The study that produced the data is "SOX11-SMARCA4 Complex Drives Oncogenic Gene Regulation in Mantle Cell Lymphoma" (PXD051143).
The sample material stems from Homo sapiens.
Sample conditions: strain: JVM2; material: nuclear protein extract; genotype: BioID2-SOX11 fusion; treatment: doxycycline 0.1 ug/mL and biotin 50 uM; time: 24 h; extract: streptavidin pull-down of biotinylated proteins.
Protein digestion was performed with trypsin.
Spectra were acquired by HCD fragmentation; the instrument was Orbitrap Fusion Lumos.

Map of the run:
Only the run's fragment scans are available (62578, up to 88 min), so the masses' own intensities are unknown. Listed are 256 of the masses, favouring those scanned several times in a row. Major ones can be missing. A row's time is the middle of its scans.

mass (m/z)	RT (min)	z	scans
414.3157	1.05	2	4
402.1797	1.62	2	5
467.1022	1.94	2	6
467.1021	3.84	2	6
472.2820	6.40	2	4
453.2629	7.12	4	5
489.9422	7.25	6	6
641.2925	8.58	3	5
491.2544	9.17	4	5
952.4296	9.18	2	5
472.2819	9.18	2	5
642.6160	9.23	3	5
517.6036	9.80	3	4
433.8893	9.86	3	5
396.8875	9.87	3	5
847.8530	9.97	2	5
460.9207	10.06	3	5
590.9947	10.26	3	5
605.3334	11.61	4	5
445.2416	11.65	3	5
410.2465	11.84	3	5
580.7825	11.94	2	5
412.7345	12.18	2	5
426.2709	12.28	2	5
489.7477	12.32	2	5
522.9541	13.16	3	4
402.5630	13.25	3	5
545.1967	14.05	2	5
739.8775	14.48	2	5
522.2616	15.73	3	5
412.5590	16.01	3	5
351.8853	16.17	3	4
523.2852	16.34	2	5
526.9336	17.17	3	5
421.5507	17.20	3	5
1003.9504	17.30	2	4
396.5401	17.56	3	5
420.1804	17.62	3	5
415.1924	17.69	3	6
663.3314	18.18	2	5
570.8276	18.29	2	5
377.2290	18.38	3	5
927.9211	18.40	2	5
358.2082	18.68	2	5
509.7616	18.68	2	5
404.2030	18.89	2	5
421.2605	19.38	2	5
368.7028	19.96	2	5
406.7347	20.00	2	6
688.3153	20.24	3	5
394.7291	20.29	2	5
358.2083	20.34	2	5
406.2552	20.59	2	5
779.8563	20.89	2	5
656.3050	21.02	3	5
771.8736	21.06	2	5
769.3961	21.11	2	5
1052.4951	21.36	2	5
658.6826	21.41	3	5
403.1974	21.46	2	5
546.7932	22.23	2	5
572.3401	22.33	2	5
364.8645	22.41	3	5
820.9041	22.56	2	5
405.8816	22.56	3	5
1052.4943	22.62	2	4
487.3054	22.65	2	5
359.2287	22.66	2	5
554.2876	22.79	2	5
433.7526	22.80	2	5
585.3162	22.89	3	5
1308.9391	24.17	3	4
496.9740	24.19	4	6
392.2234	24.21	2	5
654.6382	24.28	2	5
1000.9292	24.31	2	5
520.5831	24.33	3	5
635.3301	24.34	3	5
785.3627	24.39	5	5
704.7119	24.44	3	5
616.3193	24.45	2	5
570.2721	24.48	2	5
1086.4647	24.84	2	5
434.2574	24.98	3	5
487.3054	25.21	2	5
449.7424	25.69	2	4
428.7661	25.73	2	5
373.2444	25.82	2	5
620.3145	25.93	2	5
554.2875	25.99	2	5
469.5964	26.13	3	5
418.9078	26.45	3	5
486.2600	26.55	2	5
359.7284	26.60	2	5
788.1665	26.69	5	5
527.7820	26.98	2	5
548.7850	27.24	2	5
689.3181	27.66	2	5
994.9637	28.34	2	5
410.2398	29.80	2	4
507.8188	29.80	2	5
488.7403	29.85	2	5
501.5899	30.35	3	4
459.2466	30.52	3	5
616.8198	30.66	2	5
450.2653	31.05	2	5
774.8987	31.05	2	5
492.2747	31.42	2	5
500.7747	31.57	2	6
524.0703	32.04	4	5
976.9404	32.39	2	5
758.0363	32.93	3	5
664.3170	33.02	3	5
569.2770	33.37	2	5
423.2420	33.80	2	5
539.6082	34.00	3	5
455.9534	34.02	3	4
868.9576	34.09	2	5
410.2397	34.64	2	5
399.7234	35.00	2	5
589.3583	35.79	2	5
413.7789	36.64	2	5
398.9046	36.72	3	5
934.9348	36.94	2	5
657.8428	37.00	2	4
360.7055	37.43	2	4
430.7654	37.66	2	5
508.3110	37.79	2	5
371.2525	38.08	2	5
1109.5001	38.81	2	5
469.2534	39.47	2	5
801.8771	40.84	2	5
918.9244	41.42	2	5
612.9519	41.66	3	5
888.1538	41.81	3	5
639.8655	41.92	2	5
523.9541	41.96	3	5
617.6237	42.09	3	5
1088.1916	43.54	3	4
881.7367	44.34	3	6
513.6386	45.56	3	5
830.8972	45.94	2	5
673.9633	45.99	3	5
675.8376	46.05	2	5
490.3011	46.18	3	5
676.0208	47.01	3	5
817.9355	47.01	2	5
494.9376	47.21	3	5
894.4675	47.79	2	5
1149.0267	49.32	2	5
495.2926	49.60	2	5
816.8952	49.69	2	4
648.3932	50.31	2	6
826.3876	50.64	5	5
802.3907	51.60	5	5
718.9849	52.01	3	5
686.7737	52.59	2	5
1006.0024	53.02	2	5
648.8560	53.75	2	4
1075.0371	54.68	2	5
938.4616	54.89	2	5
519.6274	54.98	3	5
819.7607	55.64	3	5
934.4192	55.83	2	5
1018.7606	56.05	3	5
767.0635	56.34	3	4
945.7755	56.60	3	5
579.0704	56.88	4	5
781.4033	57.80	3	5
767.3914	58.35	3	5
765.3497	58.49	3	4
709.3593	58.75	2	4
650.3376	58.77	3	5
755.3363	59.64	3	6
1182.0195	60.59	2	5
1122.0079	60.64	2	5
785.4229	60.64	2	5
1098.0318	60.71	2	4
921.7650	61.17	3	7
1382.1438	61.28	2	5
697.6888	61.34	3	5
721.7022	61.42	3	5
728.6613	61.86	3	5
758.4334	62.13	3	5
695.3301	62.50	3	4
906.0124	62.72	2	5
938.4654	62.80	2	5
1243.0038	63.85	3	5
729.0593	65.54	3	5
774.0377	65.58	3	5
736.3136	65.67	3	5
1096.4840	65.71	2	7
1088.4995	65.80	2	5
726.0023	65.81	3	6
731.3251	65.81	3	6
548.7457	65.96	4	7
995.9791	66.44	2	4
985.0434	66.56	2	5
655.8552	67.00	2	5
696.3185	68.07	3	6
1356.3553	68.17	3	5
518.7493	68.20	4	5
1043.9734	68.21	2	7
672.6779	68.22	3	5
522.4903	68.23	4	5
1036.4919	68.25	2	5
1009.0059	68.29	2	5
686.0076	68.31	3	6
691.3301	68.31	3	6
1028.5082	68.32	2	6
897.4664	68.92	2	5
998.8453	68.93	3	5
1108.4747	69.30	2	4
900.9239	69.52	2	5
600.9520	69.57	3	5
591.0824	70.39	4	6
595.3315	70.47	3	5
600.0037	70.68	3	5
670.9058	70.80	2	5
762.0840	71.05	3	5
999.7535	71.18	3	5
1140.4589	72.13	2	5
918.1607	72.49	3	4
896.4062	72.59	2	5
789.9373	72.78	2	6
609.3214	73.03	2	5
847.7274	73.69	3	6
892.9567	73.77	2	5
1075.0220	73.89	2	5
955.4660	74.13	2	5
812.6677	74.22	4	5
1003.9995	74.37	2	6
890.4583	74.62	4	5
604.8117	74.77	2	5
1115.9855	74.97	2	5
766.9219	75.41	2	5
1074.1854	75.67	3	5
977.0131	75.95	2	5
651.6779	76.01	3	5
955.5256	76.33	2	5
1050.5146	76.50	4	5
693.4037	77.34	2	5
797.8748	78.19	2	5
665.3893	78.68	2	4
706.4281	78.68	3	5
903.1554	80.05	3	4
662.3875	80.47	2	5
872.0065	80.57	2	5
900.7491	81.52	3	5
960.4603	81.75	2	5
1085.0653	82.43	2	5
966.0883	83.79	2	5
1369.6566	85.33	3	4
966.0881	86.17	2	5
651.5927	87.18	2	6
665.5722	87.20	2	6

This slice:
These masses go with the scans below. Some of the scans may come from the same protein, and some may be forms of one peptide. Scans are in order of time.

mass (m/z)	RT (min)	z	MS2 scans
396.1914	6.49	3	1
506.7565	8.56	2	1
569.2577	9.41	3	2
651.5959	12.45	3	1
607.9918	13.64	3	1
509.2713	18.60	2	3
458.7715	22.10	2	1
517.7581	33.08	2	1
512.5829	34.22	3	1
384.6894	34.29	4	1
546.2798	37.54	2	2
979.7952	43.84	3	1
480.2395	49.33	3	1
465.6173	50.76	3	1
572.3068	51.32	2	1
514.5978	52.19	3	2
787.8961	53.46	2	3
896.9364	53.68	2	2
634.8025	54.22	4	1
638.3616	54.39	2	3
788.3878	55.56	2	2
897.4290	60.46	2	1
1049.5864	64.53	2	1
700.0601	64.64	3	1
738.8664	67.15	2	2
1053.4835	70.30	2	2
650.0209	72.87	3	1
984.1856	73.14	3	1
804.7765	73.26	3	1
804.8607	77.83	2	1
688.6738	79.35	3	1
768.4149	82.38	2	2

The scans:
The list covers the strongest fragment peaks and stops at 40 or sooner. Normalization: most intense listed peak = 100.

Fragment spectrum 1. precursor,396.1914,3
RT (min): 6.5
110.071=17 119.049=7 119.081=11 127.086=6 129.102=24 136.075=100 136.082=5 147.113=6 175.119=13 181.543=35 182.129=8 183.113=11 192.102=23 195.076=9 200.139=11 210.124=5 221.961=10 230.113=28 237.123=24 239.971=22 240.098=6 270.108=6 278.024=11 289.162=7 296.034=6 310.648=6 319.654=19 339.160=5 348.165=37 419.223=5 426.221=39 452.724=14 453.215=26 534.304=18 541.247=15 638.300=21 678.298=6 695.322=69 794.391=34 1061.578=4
Likeliest peptide: YTQVGPDHNR
Confidence: 99%
Labelled peaks:
- 110.071: imm(H)
- 136.075: imm(Y)
- 175.119: y(1)
- 230.113: TQ internal
- 237.123: a(2)
- 270.108: GPD internal
- 289.162: y(2)
- 310.648: y(5)-H2O 2+
- 319.654: y(5) 2+
- 339.160: y(6)-H2O 2+
- 348.165: y(6) 2+
- 426.221: y(3)
- 452.724: y(8)-H2O 2+
- 453.215: y(8)-NH3 2+
- 541.247: y(4)
- 638.300: y(5)
- 678.298: y(6)-NH3
- 695.322: y(6)
- 794.391: y(7)

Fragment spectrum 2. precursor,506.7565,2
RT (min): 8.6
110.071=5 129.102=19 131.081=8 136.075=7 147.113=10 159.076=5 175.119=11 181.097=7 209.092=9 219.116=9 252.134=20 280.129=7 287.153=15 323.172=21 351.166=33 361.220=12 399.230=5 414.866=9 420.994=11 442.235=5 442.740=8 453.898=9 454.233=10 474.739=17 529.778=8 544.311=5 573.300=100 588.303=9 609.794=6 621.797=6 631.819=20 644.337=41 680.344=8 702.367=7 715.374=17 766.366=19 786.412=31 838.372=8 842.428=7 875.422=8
Likeliest peptide: EPAAAPDSVR
Confidence: 99%
Labelled peaks:
- 175.119: y(1)
- 209.092: b(2)-H2O
- 280.129: b(3)-H2O
- 287.153: y(5) 2+
- 351.166: b(4)-H2O
- 361.220: y(3)
- 442.235: y(9) 2+
- 573.300: y(5)
- 644.337: y(6)
- 715.374: y(7)
- 786.412: y(8)

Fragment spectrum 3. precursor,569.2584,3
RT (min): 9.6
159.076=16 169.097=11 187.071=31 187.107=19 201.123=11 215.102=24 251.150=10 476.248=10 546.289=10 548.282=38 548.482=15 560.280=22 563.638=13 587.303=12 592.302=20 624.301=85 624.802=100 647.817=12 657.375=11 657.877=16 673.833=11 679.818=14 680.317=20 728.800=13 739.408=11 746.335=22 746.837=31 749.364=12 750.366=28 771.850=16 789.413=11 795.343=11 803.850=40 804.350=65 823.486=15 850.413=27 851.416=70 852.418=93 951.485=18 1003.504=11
Likeliest peptide: VDDEPM[Oxidation]DVDKGPGSTK
Confidence: 90%
Labelled peaks:
- 187.107: a(2)
- 215.102: b(2)
- 546.289: y(6)
- 592.302: y(12)-CH4SO 2+
- 624.301: y(12) 2+
- 624.802: y(12) 2+ isotope
- 679.818: y(13)-H2O 2+
- 680.317: y(13)-H2O 2+ isotope
- 746.335: y(14) 2+
- 746.837: y(14) 2+ isotope
- 771.850: y(15)-CH4SO 2+
- 789.413: y(8)
- 795.343: y(15)-NH3 2+
- 803.850: y(15) 2+
- 804.350: y(15) 2+ isotope
- 1003.504: y(10)

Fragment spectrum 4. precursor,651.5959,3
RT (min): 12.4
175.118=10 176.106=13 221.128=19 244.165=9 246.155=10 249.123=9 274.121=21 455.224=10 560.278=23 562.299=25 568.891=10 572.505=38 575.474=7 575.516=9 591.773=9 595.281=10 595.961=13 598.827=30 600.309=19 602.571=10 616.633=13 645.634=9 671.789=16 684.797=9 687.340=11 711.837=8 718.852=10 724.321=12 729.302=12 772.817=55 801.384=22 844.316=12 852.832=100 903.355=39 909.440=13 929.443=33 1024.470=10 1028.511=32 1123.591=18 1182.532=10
Likeliest peptide: FTC[Carbamidomethyl]SDC[Carbamidomethyl]SADGKEQYER
Confidence: 99%
Labelled peaks:
- 175.118: y(1)
- 221.128: a(2)
- 249.123: b(2)
- 455.224: y(7) 2+
- 568.891: y(14) 3+
- 591.773: y(10) 2+
- 595.281: y(4)
- 602.571: y(15) 3+
- 671.789: y(11) 2+
- 724.321: y(5)
- 729.302: y(12) 2+
- 772.817: y(13) 2+
- 844.316: y(14)-NH3 2+
- 852.832: y(14) 2+
- 903.355: y(15) 2+
- 909.440: y(7)
- 1024.470: y(8)
- 1182.532: y(10)
Likely also present: LC[Carbamidomethyl]VQNSPQEAR (2+), giving y(2) 246.155, b(2) 274.121, y(5) 600.309, y(6) 687.340, y(7) 801.384, y(8) 929.443, y(9) 1028.511

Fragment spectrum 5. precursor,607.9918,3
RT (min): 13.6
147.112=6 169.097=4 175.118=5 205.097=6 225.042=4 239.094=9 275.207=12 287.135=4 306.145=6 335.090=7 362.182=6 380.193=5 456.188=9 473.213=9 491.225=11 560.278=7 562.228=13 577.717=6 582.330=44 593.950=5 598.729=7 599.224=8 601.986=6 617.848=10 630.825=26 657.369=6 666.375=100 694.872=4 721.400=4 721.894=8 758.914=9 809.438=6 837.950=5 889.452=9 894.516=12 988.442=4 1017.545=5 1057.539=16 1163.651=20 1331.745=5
Likeliest peptide: FGTGQPAPTAPRPPGDKK
Confidence: 99%
Labelled peaks:
- 147.112: y(1)
- 169.097: PA internal
- 205.097: b(2)
- 275.207: y(2)
- 287.135: TGQ internal
- 306.145: b(3)
- 473.213: b(5)-H2O
- 491.225: b(5)
- 582.330: y(11) 2+
- 601.986: precursor-H2O 3+
- 617.848: y(12) 2+
- 630.825: b(13)-H2O 2+
- 657.369: y(13)-H2O 2+
- 666.375: y(13) 2+
- 721.400: y(14)-H2O 2+
- 721.894: y(14)-NH3 2+
- 758.914: y(15) 2+
- 809.438: y(16) 2+
- 837.950: y(17) 2+
- 894.516: y(8)
- 1163.651: y(11)
- 1331.745: y(13)

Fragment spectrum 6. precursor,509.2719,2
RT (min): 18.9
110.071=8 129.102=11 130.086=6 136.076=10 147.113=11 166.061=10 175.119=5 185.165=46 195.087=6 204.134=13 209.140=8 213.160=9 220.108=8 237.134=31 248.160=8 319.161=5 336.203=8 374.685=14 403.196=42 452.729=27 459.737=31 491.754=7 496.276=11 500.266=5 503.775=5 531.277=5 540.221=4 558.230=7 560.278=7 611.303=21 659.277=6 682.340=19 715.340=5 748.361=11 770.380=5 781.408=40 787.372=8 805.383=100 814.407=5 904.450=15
Likeliest peptide: VHVSYLDGK
Confidence: 99%
Labelled peaks:
- 110.071: imm(H)
- 129.102: y(1)-H2O
- 130.086: y(1)-NH3
- 136.076: imm(Y)
- 147.113: y(1)
- 204.134: y(2)
- 209.140: a(2)
- 237.134: b(2)
- 319.161: y(3)
- 336.203: b(3)
- 459.737: y(8) 2+
- 500.266: precursor-H2O 2+
- 682.340: y(6)
- 781.408: y(7)
- 814.407: b(7)

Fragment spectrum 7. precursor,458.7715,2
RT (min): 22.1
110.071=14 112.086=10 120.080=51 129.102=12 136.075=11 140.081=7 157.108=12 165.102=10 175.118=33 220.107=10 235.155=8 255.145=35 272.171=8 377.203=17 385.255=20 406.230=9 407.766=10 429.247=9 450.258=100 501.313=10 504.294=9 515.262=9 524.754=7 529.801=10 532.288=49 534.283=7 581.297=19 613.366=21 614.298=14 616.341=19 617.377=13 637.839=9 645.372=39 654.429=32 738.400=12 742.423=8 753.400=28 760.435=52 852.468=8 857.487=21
Likeliest peptide: RFVEIPR
Confidence: 99%
Labelled peaks:
- 112.086: imm(R-NH3)
- 120.080: imm(F)
- 157.108: y(1)-H2O
- 175.118: y(1)
- 255.145: y(2)-NH3
- 272.171: y(2)
- 385.255: y(3)
- 450.258: precursor-NH3 2+
- 504.294: a(4)
- 515.262: b(4)-NH3
- 532.288: b(4)
- 613.366: y(5)
- 617.377: a(5)
- 645.372: b(5)
- 742.423: b(6)
- 760.435: y(6)
Likely also present: FC[Carbamidomethyl]NTVHDIVNR (3+), giving y(4) 501.313, y(5) 616.341, y(6) 753.400, y(7) 852.468

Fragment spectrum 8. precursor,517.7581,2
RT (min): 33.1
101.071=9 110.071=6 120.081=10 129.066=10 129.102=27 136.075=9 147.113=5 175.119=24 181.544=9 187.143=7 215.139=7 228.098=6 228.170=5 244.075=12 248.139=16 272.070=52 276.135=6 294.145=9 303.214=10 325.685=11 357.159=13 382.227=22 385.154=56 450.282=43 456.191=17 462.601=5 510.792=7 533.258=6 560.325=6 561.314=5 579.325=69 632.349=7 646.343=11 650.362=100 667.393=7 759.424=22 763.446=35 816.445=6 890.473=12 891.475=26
Likeliest peptide: [Gln->pyro-Glu]-QC[Carbamidomethyl]LAEFKR
Confidence: 99%
Labelled peaks:
- 101.071: imm(Q)
- 120.081: imm(F)
- 175.119: y(1)
- 244.075: a(2)
- 272.070: b(2)
- 303.214: y(2)
- 325.685: y(5) 2+
- 357.159: a(3)
- 382.227: y(6) 2+
- 385.154: b(3)
- 450.282: y(3)
- 456.191: b(4)
- 561.314: y(4)-H2O
- 579.325: y(4)
- 632.349: y(5)-H2O
- 650.362: y(5)
- 763.446: y(6)

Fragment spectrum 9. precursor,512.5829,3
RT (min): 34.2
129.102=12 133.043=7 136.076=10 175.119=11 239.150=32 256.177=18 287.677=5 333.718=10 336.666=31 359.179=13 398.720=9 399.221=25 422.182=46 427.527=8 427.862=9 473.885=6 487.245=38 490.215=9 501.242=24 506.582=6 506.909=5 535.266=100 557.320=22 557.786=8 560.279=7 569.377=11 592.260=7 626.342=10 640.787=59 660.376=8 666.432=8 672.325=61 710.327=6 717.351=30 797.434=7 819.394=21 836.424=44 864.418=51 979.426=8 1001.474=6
Likeliest peptide: VRPGFC[Carbamidomethyl]FHLC[Carbamidomethyl]SR
Confidence: 99%
Labelled peaks:
- 133.043: imm(C(cam))
- 175.119: y(1)
- 239.150: b(2)-NH3
- 256.177: b(2)
- 336.666: y(5) 2+
- 359.179: b(6) 2+
- 422.182: y(3)
- 427.527: y(10) 3+
- 427.862: y(10) 3+ isotope
- 490.215: y(7) 2+
- 501.242: b(8) 2+
- 506.582: precursor-H2O 3+
- 506.909: precursor-NH3 3+
- 535.266: y(4)
- 557.320: b(5)
- 557.786: b(9) 2+
- 592.260: y(9) 2+
- 640.787: y(10) 2+
- 672.325: y(5)
- 710.327: y(11)-NH3 2+
- 717.351: b(6)
- 819.394: y(6)
- 836.424: a(7)
- 864.418: b(7)
- 979.426: y(7)
- 1001.474: b(8)

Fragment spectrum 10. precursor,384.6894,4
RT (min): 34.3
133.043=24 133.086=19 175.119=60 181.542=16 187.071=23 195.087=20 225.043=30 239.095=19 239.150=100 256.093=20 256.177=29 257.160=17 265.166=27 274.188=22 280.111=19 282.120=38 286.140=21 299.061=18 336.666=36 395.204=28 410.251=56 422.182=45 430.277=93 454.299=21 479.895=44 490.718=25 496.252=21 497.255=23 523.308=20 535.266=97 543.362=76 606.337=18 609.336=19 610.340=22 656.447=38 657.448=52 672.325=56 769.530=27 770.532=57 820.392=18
The same neutral mass as scan 9, at another charge and at about the same time. Recurring here: that scan's b(2), y(1), y(3), y(4), y(5) and y(5) 2+.
Likeliest peptide: VRPGFC[Carbamidomethyl]FHLC[Carbamidomethyl]SR
Confidence: 99%
Labelled peaks:
- 133.043: imm(C(cam))
- 175.119: y(1)
- 239.150: b(2)-NH3
- 256.177: b(2)
- 336.666: y(5) 2+
- 410.251: b(4)
- 422.182: y(3)
- 535.266: y(4)
- 672.325: y(5)
Likely also present: TSGHLLLGVVR (3+), giving y(2) 274.188, y(4) 430.277, b(5) 496.252, y(5) 543.362, b(6) 609.336, y(6) 656.447, y(7) 769.530

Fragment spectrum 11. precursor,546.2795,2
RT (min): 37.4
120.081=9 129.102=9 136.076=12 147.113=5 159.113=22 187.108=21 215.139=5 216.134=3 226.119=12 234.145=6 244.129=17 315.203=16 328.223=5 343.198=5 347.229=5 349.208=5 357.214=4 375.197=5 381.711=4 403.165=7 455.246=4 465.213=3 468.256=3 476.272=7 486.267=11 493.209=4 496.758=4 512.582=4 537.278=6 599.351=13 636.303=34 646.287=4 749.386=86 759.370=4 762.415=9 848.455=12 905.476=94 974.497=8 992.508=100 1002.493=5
Likeliest peptide: [Gln->pyro-Glu]-QAFYLHTTK
Confidence: 90%
Labelled peaks:
- 120.081: imm(F)
- 129.102: y(1)-H2O
- 136.076: imm(Y)
- 147.113: y(1)
- 349.208: y(3)
- 381.711: y(6) 2+
- 455.246: y(7) 2+
- 465.213: a(4)
- 468.256: y(4)-H2O
- 486.267: y(4)
- 493.209: b(4)
- 537.278: precursor-H2O 2+
- 599.351: y(5)
- 762.415: y(6)

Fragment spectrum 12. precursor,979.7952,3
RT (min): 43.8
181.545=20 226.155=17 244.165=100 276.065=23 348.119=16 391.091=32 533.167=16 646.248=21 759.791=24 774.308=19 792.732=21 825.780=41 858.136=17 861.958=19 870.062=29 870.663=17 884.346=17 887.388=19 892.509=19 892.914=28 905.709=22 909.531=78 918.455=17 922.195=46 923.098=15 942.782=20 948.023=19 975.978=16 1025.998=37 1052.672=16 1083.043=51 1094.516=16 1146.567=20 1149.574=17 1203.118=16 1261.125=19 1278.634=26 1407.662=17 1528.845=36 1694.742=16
Likeliest peptide: AADC[Carbamidomethyl]DLQITNAQTKEEYTDDNALIPK
Confidence: 90%
Labelled peaks:
- 226.155: y(2)-H2O
- 244.165: y(2)
- 391.091: DC[Carbamidomethyl]D internal
- 533.167: b(5)
- 646.248: b(6)
- 774.308: b(7)
- 887.388: b(8)
- 918.455: y(16) 2+
- 1025.998: y(18) 2+
- 1146.567: y(20) 2+
- 1149.574: y(10)
- 1203.118: y(21) 2+
- 1278.634: y(11)
- 1407.662: y(12)

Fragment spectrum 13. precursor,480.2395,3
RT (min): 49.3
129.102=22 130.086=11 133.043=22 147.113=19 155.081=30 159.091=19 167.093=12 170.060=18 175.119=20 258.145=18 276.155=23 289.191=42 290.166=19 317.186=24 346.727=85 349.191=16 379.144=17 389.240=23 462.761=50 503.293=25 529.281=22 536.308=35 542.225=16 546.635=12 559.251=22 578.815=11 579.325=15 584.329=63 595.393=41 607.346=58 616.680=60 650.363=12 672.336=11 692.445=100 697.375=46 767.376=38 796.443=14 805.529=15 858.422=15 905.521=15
Likeliest peptide: WKEDIC[Carbamidomethyl]AFIEK
Confidence: 99%
Labelled peaks:
- 129.102: y(1)-H2O
- 130.086: y(1)-NH3
- 133.043: imm(C(cam))
- 147.113: y(1)
- 159.091: imm(W)
- 258.145: y(2)-H2O
- 276.155: y(2)
- 379.144: C[Carbamidomethyl]AF internal
- 389.240: y(3)
- 536.308: y(4)
- 542.225: b(4)-NH3
- 559.251: b(4)
- 607.346: y(5)
- 672.336: b(5)
- 767.376: y(6)

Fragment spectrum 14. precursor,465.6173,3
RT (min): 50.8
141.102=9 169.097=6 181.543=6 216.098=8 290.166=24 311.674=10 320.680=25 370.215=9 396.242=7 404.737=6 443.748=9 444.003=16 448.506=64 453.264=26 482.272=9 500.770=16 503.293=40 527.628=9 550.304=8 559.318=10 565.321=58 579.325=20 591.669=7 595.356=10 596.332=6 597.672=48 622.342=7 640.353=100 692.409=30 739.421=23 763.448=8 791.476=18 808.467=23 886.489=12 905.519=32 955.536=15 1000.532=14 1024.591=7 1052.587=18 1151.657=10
Likeliest peptide: VLK[Carbamidomethyl]VEVTPTVPR
Confidence: 20%
Other candidates: VLKVE[Carbamidomethyl]VTPTVPR (10%); [Carbamidomethyl]-VLKVEVTPTVPR (5%)
Labelled peaks (best match):
- 1024.591: b(9)

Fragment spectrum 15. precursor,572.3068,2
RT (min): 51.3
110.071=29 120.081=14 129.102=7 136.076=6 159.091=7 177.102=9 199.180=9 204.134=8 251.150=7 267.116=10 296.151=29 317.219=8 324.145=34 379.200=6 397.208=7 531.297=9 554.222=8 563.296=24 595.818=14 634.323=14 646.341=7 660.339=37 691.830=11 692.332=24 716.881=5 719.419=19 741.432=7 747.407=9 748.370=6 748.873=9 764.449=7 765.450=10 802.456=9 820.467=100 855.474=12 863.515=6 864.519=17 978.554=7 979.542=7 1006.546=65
Likeliest peptide: HWTFLLGNR
Confidence: 90%
Labelled peaks:
- 110.071: imm(H)
- 120.081: imm(F)
- 159.091: imm(W)
- 296.151: a(2)
- 324.145: b(2)
- 563.296: precursor-H2O 2+
- 719.419: y(6)
- 802.456: y(7)-H2O
- 820.467: y(7)
- 1006.546: y(8)

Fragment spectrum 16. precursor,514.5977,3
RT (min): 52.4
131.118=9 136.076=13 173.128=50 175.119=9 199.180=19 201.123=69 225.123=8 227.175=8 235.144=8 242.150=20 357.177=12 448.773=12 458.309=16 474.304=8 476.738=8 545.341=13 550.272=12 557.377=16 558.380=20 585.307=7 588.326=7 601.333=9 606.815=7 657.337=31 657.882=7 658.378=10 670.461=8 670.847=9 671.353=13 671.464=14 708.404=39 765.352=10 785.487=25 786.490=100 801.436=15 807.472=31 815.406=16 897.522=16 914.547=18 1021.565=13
Likeliest peptide: DITLFHAMDTLHK
Confidence: 90%
Labelled peaks:
- 201.123: a(2)
- 476.738: y(8) 2+
- 550.272: y(9) 2+
- 606.815: y(10) 2+
- 657.337: y(11) 2+
- 815.406: y(7)
Likely also present: IQDIVGILR (2+), giving y(1) 175.119, b(2) 242.150, b(3) 357.177, y(4) 458.309, y(5) 557.377, y(6) 670.461, y(7) 785.487

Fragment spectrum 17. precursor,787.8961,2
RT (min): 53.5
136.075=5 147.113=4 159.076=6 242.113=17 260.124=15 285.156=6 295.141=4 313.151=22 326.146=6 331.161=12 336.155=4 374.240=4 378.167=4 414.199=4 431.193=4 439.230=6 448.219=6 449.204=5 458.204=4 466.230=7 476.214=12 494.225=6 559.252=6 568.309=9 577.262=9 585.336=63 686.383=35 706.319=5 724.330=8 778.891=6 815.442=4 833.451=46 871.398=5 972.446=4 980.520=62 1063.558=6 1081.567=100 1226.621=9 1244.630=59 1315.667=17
Likeliest peptide: TGTAYTFFTPNNIK
Confidence: 99%
Labelled peaks:
- 136.075: imm(Y)
- 147.113: y(1)
- 159.076: b(2)
- 242.113: b(3)-H2O
- 260.124: b(3)
- 313.151: b(4)-H2O
- 326.146: PNN internal
- 331.161: b(4)
- 336.155: TAY internal
- 374.240: y(3)
- 439.230: PNNI internal
- 466.230: a(5)
- 476.214: b(5)-H2O
- 494.225: b(5)
- 559.252: YTFF internal
- 568.309: y(5)-NH3
- 577.262: b(6)-H2O
- 585.336: y(5)
- 686.383: y(6)
- 724.330: b(7)-H2O
- 778.891: precursor-H2O 2+
- 815.442: y(7)-H2O
- 833.451: y(7)
- 871.398: b(8)-H2O
- 972.446: b(9)-H2O
- 980.520: y(8)
- 1063.558: y(9)-H2O
- 1081.567: y(9)
- 1226.621: y(10)-H2O
- 1244.630: y(10)
- 1315.667: y(11)

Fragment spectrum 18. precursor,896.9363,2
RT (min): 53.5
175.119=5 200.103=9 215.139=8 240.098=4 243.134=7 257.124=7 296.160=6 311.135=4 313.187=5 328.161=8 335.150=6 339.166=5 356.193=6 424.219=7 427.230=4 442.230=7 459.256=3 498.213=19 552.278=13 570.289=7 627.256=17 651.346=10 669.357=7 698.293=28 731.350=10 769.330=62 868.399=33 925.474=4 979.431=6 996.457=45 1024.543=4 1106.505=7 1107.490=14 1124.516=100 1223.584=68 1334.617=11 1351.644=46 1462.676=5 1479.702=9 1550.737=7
Likeliest peptide: ELAQQVQQVAAEYC[Carbamidomethyl]R
Confidence: 99%
Labelled peaks:
- 175.119: y(1)
- 200.103: AQ internal
- 215.139: a(2)
- 243.134: b(2)
- 257.124: QQ internal
- 296.160: b(3)-H2O
- 313.187: LAQ internal
- 328.161: AQQ internal
- 335.150: y(2)
- 356.193: QQV internal
- 424.219: b(4)-H2O
- 427.230: AQQV internal
- 442.230: b(4)
- 498.213: y(3)
- 552.278: b(5)-H2O
- 570.289: b(5)
- 627.256: y(4)
- 651.346: b(6)-H2O
- 669.357: b(6)
- 698.293: y(5)
- 731.350: y(12)-H2O 2+
- 769.330: y(6)
- 868.399: y(7)
- 925.474: b(8)
- 979.431: y(8)-NH3
- 996.457: y(8)
- 1024.543: b(9)
- 1106.505: y(9)-H2O
- 1107.490: y(9)-NH3
- 1124.516: y(9)
- 1223.584: y(10)
- 1334.617: y(11)-NH3
- 1351.644: y(11)
- 1462.676: y(12)-NH3
- 1479.702: y(12)
- 1550.737: y(13)

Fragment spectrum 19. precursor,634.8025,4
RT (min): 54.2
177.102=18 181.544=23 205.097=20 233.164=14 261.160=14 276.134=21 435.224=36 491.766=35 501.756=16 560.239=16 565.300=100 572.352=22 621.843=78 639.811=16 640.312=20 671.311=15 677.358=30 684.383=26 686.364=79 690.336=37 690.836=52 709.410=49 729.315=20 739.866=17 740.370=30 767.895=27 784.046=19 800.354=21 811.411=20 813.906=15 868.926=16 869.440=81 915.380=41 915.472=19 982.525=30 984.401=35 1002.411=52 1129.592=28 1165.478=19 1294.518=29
Likeliest peptide: ADARQEEDSYEIFIC[Carbamidomethyl]HANVIR
Confidence: 99%
Labelled peaks:
- 233.164: IF-CO internal
- 261.160: IF internal
- 435.224: y(7) 2+
- 491.766: y(8) 2+
- 565.300: y(9) 2+
- 572.352: y(5)
- 621.843: y(10) 2+
- 671.311: b(6)
- 677.358: y(11)-H2O 2+
- 686.364: y(11) 2+
- 709.410: y(6)
- 767.895: y(12) 2+
- 784.046: y(19) 3+
- 800.354: b(7)
- 811.411: y(13) 2+
- 868.926: y(14) 2+
- 869.440: y(7)
- 915.380: b(8)
- 982.525: y(8)
- 984.401: b(9)-H2O
- 1002.411: b(9)
- 1129.592: y(9)
- 1165.478: b(10)
- 1294.518: b(11)

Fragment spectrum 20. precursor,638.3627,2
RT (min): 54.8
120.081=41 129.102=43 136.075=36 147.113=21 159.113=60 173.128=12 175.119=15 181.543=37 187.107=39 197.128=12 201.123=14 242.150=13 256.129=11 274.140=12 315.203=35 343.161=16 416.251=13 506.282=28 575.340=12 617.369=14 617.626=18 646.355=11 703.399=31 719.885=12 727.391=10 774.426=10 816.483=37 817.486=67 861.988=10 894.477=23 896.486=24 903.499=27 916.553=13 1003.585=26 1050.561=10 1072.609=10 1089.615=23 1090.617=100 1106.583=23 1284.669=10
Likeliest peptide: SVSSVLSSLTPAK
Confidence: 99%
Labelled peaks:
- 129.102: y(1)-H2O
- 147.113: y(1)
- 159.113: a(2)
- 187.107: b(2)
- 201.123: y(2)-NH3
- 256.129: b(3)-H2O
- 274.140: b(3)
- 315.203: y(3)
- 343.161: b(4)-H2O
- 416.251: y(4)
- 703.399: y(7)
- 816.483: y(8)
- 1089.615: y(11)

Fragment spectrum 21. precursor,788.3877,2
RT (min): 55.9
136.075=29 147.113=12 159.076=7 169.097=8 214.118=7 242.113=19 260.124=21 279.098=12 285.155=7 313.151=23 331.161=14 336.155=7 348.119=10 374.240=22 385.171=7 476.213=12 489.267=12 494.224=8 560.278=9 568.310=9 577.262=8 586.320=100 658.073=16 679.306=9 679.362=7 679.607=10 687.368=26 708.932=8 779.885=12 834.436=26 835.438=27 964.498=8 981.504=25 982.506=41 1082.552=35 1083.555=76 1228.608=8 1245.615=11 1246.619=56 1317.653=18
Against scan 17, this peptide measures about 0.98 Da heavier. The peaks in common include that scan's b(2), b(3), b(4), b(5), y(1) and y(3). Moved by the same mass: scan 17's y(5) to 586.320, y(6) to 687.368, y(7) to 834.436, y(8) to 981.504, y(9) to 1082.552.
Likeliest peptide: TGTAYTFFTPN[Deamidated]NIK
Confidence: 98%
Labelled peaks:
- 136.075: imm(Y)
- 147.113: y(1)
- 159.076: b(2)
- 242.113: b(3)-H2O
- 260.124: b(3)
- 313.151: b(4)-H2O
- 331.161: b(4)
- 336.155: TAY internal
- 374.240: y(3)
- 476.213: b(5)-H2O
- 489.267: y(4)
- 494.224: b(5)
- 577.262: b(6)-H2O
- 586.320: y(5)
- 687.368: y(6)
- 834.436: y(7)
- 835.438: y(7) isotope
- 981.504: y(8)
- 1082.552: y(9)
- 1245.615: y(10)

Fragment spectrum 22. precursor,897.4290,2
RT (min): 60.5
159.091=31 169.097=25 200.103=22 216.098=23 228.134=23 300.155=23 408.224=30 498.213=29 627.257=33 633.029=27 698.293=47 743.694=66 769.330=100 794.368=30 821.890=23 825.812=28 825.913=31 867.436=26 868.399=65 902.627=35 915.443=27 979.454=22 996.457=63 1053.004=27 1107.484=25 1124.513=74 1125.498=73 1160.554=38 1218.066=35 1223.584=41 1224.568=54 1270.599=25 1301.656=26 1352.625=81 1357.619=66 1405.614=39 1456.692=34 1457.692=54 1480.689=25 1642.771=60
Against scan 18, the neutral mass is about 0.99 Da heavier. Recurring here: that scan's y(3), y(4), y(5), y(6), y(7), y(8), y(9) and y(10). Shifted by that mass: that scan's y(11) to 1352.625, y(12) to 1480.689.
Likeliest peptide: ELAQQ[Deamidated]VQQVAAEYC[Carbamidomethyl]R
Confidence: 70%
Other candidates: ELAQQVQ[Deamidated]QVAAEYC[Carbamidomethyl]R (25%)
Labelled peaks (best match):
- 498.213: y(3)
- 627.257: y(4)
- 698.293: y(5)
- 769.330: y(6)
- 868.399: y(7)
- 996.457: y(8)
- 1107.484: y(9)-NH3
- 1124.513: y(9)
- 1223.584: y(10)
- 1352.625: y(11)
- 1480.689: y(12)

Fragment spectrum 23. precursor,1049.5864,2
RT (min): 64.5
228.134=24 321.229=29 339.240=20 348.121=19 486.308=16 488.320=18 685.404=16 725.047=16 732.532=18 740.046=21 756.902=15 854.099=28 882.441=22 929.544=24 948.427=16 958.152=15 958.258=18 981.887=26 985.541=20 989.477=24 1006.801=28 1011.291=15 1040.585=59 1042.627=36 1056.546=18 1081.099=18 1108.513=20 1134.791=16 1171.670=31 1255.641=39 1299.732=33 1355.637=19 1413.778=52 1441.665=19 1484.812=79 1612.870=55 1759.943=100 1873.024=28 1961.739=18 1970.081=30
Likeliest peptide: KPIFQANQELAQLELISR
Confidence: 99%
Labelled peaks:
- 321.229: b(3)-H2O
- 339.240: b(3)
- 486.308: b(4)
- 488.320: y(4)
- 685.404: b(6)
- 929.544: y(8)
- 985.541: y(17) 2+
- 1040.585: precursor-H2O 2+
- 1042.627: y(9)
- 1056.546: b(9)
- 1171.670: y(10)
- 1299.732: y(11)
- 1413.778: y(12)
- 1484.812: y(13)
- 1612.870: y(14)
- 1759.943: y(15)
- 1873.024: y(16)
- 1970.081: y(17)

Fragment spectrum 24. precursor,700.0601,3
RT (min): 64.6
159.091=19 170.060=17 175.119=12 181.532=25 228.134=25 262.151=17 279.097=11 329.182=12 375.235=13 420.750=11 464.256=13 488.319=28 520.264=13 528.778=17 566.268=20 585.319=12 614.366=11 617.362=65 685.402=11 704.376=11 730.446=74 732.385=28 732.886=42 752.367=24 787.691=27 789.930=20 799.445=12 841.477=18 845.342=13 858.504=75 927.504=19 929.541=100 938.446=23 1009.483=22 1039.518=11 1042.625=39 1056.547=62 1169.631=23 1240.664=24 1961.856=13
The same neutral mass as scan 23, at another charge and at about the same time. Recurring here: scan 23's b(6), b(9), y(4), y(8) and y(9).
Likeliest peptide: KPIFQANQELAQLELISR
Confidence: 99%
Labelled peaks:
- 175.119: y(1)
- 262.151: y(2)
- 375.235: y(3)
- 420.750: y(7)-H2O 2+
- 464.256: b(8) 2+
- 488.319: y(4)
- 520.264: b(9)-NH3 2+
- 528.778: b(9) 2+
- 585.319: b(10) 2+
- 614.366: b(5)
- 617.362: y(5)
- 685.402: b(6)
- 730.446: y(6)
- 799.445: b(7)
- 841.477: y(7)-NH3
- 858.504: y(7)
- 927.504: b(8)
- 929.541: y(8)
- 1039.518: b(9)-NH3
- 1042.625: y(9)
- 1056.547: b(9)
- 1169.631: b(10)
- 1240.664: b(11)

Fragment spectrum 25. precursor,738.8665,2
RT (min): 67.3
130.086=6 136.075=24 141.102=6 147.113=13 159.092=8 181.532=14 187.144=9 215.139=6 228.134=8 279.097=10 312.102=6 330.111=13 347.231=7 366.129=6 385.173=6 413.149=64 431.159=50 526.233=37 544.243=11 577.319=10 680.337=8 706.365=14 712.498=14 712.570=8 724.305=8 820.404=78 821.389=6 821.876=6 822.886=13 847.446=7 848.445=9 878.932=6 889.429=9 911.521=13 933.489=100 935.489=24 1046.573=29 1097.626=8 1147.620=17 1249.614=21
Likeliest peptide: C[Pyro-carbamidomethyl]SVTLLNETESLK
Confidence: 70%
Labelled peaks:
- 130.086: y(1)-NH3
- 147.113: y(1)
- 187.144: TL-CO internal
- 215.139: TL internal
- 228.134: LN internal
- 312.102: b(3)-H2O
- 330.111: b(3)
- 347.231: y(3)
- 413.149: b(4)-H2O
- 431.159: b(4)
- 526.233: b(5)-H2O
- 544.243: b(5)
- 577.319: y(5)
- 706.365: y(6)
- 820.404: y(7)
- 933.489: y(8)
- 1046.573: y(9)
- 1147.620: y(10)

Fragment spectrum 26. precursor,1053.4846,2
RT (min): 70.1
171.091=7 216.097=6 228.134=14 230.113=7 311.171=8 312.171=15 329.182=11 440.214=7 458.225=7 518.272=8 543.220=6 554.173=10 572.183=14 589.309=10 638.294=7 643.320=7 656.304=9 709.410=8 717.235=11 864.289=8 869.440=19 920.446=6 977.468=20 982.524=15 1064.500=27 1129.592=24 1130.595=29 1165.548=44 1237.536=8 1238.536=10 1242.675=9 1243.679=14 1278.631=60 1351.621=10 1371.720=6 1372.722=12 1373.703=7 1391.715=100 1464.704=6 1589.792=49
Relative to scan 19, this peptide measures about 430.23 Da lighter. Recurring here: that scan's y(6), y(7), y(8) and y(9). Moved by the same mass: that scan's b(9) to 572.183 (b(5) here), b(11) to 864.289 (b(7) here).
Likeliest peptide: [Gln->pyro-Glu]-QEEDSYEIFIC[Carbamidomethyl]HANVIR
Confidence: 90%
Labelled peaks:
- 554.173: b(5)-H2O
- 572.183: b(5)
- 709.410: y(6)
- 717.235: b(6)-H2O
- 864.289: b(7)
- 869.440: y(7)
- 982.524: y(8)
- 1129.592: y(9)
- 1130.595: y(9) isotope
- 1237.536: b(10)
- 1238.536: b(10) isotope
- 1242.675: y(10)
- 1371.720: y(11)

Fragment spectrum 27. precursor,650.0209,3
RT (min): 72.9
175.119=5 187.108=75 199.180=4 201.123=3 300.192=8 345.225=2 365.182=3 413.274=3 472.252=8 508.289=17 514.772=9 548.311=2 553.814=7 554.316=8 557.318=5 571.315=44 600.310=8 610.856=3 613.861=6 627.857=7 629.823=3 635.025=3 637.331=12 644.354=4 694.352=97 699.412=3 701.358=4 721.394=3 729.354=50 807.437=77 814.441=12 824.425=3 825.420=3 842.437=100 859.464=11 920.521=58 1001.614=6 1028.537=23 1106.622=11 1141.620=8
Likeliest peptide: SRLDQELK[Carboxymethyl]LIGEYGLR
Confidence: 75%
Labelled peaks:
- 175.119: y(1)
- 300.192: LK[Carboxymethyl] internal
- 345.225: y(3)
- 365.182: b(6) 2+
- 413.274: LK[Carboxymethyl]L internal
- 472.252: b(4)
- 508.289: y(4)
- 514.772: b(8) 2+
- 553.814: y(9) 2+
- 554.316: y(9) 2+ isotope
- 571.315: b(9) 2+
- 600.310: b(5)
- 627.857: b(10) 2+
- 637.331: y(5)
- 694.352: y(6)
- 701.358: a(6)
- 729.354: b(6)
- 807.437: y(7)
- 814.441: a(7)
- 824.425: b(7)-H2O
- 842.437: b(7)
- 920.521: y(8)
- 1028.537: b(8)
- 1106.622: y(9)
- 1141.620: b(9)

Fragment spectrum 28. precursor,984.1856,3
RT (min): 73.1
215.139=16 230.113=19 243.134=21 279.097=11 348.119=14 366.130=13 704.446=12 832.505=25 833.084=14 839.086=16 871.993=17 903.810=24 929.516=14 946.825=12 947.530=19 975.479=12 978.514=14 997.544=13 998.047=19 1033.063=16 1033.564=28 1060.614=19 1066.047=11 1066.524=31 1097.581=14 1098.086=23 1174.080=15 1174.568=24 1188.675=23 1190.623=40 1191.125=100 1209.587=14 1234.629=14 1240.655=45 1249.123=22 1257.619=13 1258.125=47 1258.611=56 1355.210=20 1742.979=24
Likeliest peptide: LETQVWEAHNPLTDKQIDQFLVVAR
Confidence: 90%
Labelled peaks:
- 215.139: a(2)
- 243.134: b(2)
- 704.446: y(6)
- 832.505: y(7)
- 871.993: y(15) 2+
- 929.516: y(8)-H2O
- 947.530: y(8)
- 978.514: precursor-NH3 3+
- 997.544: y(17) 2+
- 998.047: y(17) 2+ isotope
- 1033.063: y(18) 2+
- 1033.564: y(18) 2+ isotope
- 1060.614: y(9)
- 1097.581: y(19) 2+
- 1098.086: y(19) 2+ isotope
- 1188.675: y(10)
- 1190.623: y(20) 2+
- 1191.125: y(20) 2+ isotope
- 1742.979: y(15)

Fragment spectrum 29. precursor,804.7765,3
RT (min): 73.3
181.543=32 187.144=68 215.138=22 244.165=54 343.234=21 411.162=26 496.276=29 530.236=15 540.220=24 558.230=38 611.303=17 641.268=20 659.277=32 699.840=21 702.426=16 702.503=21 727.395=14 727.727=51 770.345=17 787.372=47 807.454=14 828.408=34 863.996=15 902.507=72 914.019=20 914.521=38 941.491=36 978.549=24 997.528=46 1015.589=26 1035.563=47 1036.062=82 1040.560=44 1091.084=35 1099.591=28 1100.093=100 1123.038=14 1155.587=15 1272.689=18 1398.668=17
Likeliest peptide: TLQDQTLVQIFKPLTHSLSDK
Confidence: 90%
Labelled peaks:
- 187.144: a(2)
- 215.138: b(2)
- 863.996: b(15) 2+
- 914.019: y(16) 2+
- 914.521: y(16) 2+ isotope
- 997.528: y(9)
- 1035.563: y(18) 2+
- 1036.062: y(18) 2+ isotope
- 1091.084: y(19)-NH3 2+
- 1099.591: y(19) 2+
- 1272.689: y(11)
Likely also present: KVEDVQELVDNELGFQQVVPK (3+), giving y(2) 244.165, y(3) 343.234, b(7) 828.408, y(8) 902.507, b(8) 941.491, y(9) 1015.589, b(9) 1040.560, b(10) 1155.587, b(12) 1398.668

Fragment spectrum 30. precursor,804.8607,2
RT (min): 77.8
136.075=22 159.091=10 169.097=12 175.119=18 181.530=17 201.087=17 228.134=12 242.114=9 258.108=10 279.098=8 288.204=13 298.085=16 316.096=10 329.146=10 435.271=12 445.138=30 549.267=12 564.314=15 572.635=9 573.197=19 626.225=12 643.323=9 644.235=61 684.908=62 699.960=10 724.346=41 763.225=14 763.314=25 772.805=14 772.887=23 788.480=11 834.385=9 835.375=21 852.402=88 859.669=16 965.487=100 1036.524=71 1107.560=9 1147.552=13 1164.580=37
Likeliest peptide: C[Pyro-carbamidomethyl]TAEQALQC[Carbamidomethyl]EFLR
Confidence: 70%
Labelled peaks:
- 175.119: y(1)
- 201.087: AE internal
- 258.108: EQ internal
- 288.204: y(2)
- 298.085: b(3)-H2O
- 316.096: b(3)
- 329.146: AEQ internal
- 435.271: y(3)
- 445.138: b(4)
- 564.314: y(4)
- 573.197: b(5)
- 626.225: b(6)-H2O
- 644.235: b(6)
- 724.346: y(5)
- 834.385: y(6)-H2O
- 835.375: y(6)-NH3
- 852.402: y(6)
- 965.487: y(7)
- 1036.524: y(8)
- 1147.552: y(9)-NH3
- 1164.580: y(9)

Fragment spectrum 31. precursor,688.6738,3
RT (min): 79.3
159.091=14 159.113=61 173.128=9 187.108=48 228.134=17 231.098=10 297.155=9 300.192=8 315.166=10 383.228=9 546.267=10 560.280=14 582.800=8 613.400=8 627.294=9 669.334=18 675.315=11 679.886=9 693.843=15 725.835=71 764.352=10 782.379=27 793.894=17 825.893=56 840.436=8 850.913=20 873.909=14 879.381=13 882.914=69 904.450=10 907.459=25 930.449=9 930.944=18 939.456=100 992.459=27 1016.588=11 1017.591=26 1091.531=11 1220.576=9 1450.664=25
Likeliest peptide: SVLNSITEEVLDHM[Oxidation]GTFR
Confidence: 99%
Labelled peaks:
- 159.113: a(2)
- 187.108: b(2)
- 228.134: LN internal
- 231.098: TE internal
- 297.155: LNS-H2O internal
- 300.192: b(3)
- 315.166: LNS internal
- 546.267: y(9) 2+
- 627.294: y(5)
- 675.315: y(11) 2+
- 725.835: y(12) 2+
- 764.352: y(6)
- 782.379: y(13) 2+
- 793.894: y(14)-CH4SO 2+
- 825.893: y(14) 2+
- 850.913: y(15)-CH4SO 2+
- 873.909: y(15)-H2O 2+
- 879.381: y(7)
- 882.914: y(15) 2+
- 907.459: y(16)-CH4SO 2+
- 930.449: y(16)-H2O 2+
- 930.944: y(16)-NH3 2+
- 939.456: y(16) 2+
- 992.459: y(8)
- 1091.531: y(9)
- 1220.576: y(10)
- 1450.664: y(12)

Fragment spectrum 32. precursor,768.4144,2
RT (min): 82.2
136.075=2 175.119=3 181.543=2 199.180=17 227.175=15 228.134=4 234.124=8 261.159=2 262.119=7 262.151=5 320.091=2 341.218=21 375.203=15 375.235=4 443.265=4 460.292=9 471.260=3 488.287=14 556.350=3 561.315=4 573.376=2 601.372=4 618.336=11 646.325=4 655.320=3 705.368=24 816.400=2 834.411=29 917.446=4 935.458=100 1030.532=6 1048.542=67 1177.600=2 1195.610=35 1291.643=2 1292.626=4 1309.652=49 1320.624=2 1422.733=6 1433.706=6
Likeliest peptide: ILNFLTESGWISR
Confidence: 99%
Labelled peaks:
- 175.119: y(1)
- 199.180: a(2)
- 227.175: b(2)
- 228.134: LN internal
- 234.124: NF-CO internal
- 261.159: FL internal
- 262.119: NF internal
- 262.151: y(2)
- 341.218: b(3)
- 375.203: LNF internal
- 375.235: y(3)
- 460.292: a(4)
- 471.260: b(4)-NH3
- 488.287: b(4)
- 561.315: y(4)
- 573.376: a(5)
- 601.372: b(5)
- 618.336: y(5)
- 646.325: y(11)-H2O 2+
- 705.368: y(6)
- 816.400: y(7)-H2O
- 834.411: y(7)
- 917.446: y(8)-H2O
- 935.458: y(8)
- 1030.532: y(9)-H2O
- 1048.542: y(9)
- 1177.600: y(10)-H2O
- 1195.610: y(10)
- 1291.643: y(11)-H2O
- 1292.626: y(11)-NH3
- 1309.652: y(11)
- 1422.733: y(12)

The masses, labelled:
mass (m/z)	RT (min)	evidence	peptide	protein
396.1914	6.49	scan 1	YTQVGPDHNR	DHX9
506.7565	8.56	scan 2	EPAAAPDSVR	TAF6L
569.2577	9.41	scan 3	VDDEPM[Oxidation]DVDKGPGSTK	IK
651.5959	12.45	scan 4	FTC[Carbamidomethyl]SDC[Carbamidomethyl]SADGKEQYER	KAT14
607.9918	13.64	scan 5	FGTGQPAPTAPRPPGDKK	TAF6L
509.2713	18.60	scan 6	VHVSYLDGK	TAF6L
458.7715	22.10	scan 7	RFVEIPR	TAF6L
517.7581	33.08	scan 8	[Gln->pyro-Glu]-QC[Carbamidomethyl]LAEFKR	EBNA1BP2
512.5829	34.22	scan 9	VRPGFC[Carbamidomethyl]FHLC[Carbamidomethyl]SR	DHX9
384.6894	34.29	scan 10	VRPGFC[Carbamidomethyl]FHLC[Carbamidomethyl]SR	DHX9
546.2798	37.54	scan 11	[Gln->pyro-Glu]-QAFYLHTTK	MTA1
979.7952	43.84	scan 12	AADC[Carbamidomethyl]DLQITNAQTKEEYTDDNALIPK	RBBP6
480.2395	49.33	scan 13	WKEDIC[Carbamidomethyl]AFIEK	KAT14
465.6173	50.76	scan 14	VLK[Carbamidomethyl]VEVTPTVPR (only a guess)	HYCC2, if the peptide is right
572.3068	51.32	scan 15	HWTFLLGNR	KAT14
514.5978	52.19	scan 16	DITLFHAMDTLHK	MTA1
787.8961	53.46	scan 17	TGTAYTFFTPNNIK	DDX5
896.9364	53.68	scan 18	ELAQQVQQVAAEYC[Carbamidomethyl]R	DDX5
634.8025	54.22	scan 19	ADARQEEDSYEIFIC[Carbamidomethyl]HANVIR	PGAM5
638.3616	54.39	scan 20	SVSSVLSSLTPAK	MTA1
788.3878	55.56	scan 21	TGTAYTFFTPN[Deamidated]NIK	DDX5
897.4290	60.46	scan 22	ELAQQ[Deamidated]VQQVAAEYC[Carbamidomethyl]R (site uncertain)	DDX5
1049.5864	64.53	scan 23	KPIFQANQELAQLELISR	CDK13
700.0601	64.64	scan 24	KPIFQANQELAQLELISR	CDK13
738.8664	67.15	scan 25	C[Pyro-carbamidomethyl]SVTLLNETESLK (uncertain)	MTA1, if the peptide is right
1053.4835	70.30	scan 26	[Gln->pyro-Glu]-QEEDSYEIFIC[Carbamidomethyl]HANVIR	PGAM5
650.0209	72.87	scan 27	SRLDQELK[Carboxymethyl]LIGEYGLR (uncertain)	RPS9, if the peptide is right
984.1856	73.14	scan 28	LETQVWEAHNPLTDKQIDQFLVVAR	MTA1
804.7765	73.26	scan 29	TLQDQTLVQIFKPLTHSLSDK	PHF3
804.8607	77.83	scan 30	C[Pyro-carbamidomethyl]TAEQALQC[Carbamidomethyl]EFLR (uncertain)	CDK13, if the peptide is right
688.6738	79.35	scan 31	SVLNSITEEVLDHM[Oxidation]GTFR	ORC2
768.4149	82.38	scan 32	ILNFLTESGWISR	TADA2B

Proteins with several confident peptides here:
- Scans 1, 9 and 10: 2 peptides of ATP-dependent RNA helicase A (DHX9, Q08211). These scans cover residues 200-209 and 768-779 of its 1270 residues.
- Scans 2, 5, 6 and 7: 4 peptides of TAF6-like RNA polymerase II p300/CBP-associated factor-associated factor 65 kDa subunit 6L (TAF6L, Q9Y6J9). These scans cover residues 8-14, 129-137 and 456-483 of its 622 residues.
- Scans 4, 13 and 15: 3 peptides of Cysteine-rich protein 2-binding protein (KAT14, Q9H8E8). These scans cover residues 104-119 and 148-167 of its 782 residues.
- Scans 11, 16, 20 and 28: 4 peptides of Metastasis-associated protein MTA1 (MTA1, Q13330). These scans cover residues 194-218, 248-260, 469-477 and 555-567 of its 715 residues. Scan 25 may belong here too.
- Scans 17, 18, 21 and 22: 2 peptides of Probable ATP-dependent RNA helicase DDX5 (DDX5, P17844). These scans cover residues 178-192 and 438-451 of its 614 residues.
- Scans 19 and 26: 2 peptides of Serine/threonine-protein phosphatase PGAM5, mitochondrial (PGAM5, Q96HS1). These scans cover residues 215-235 of its 289 residues.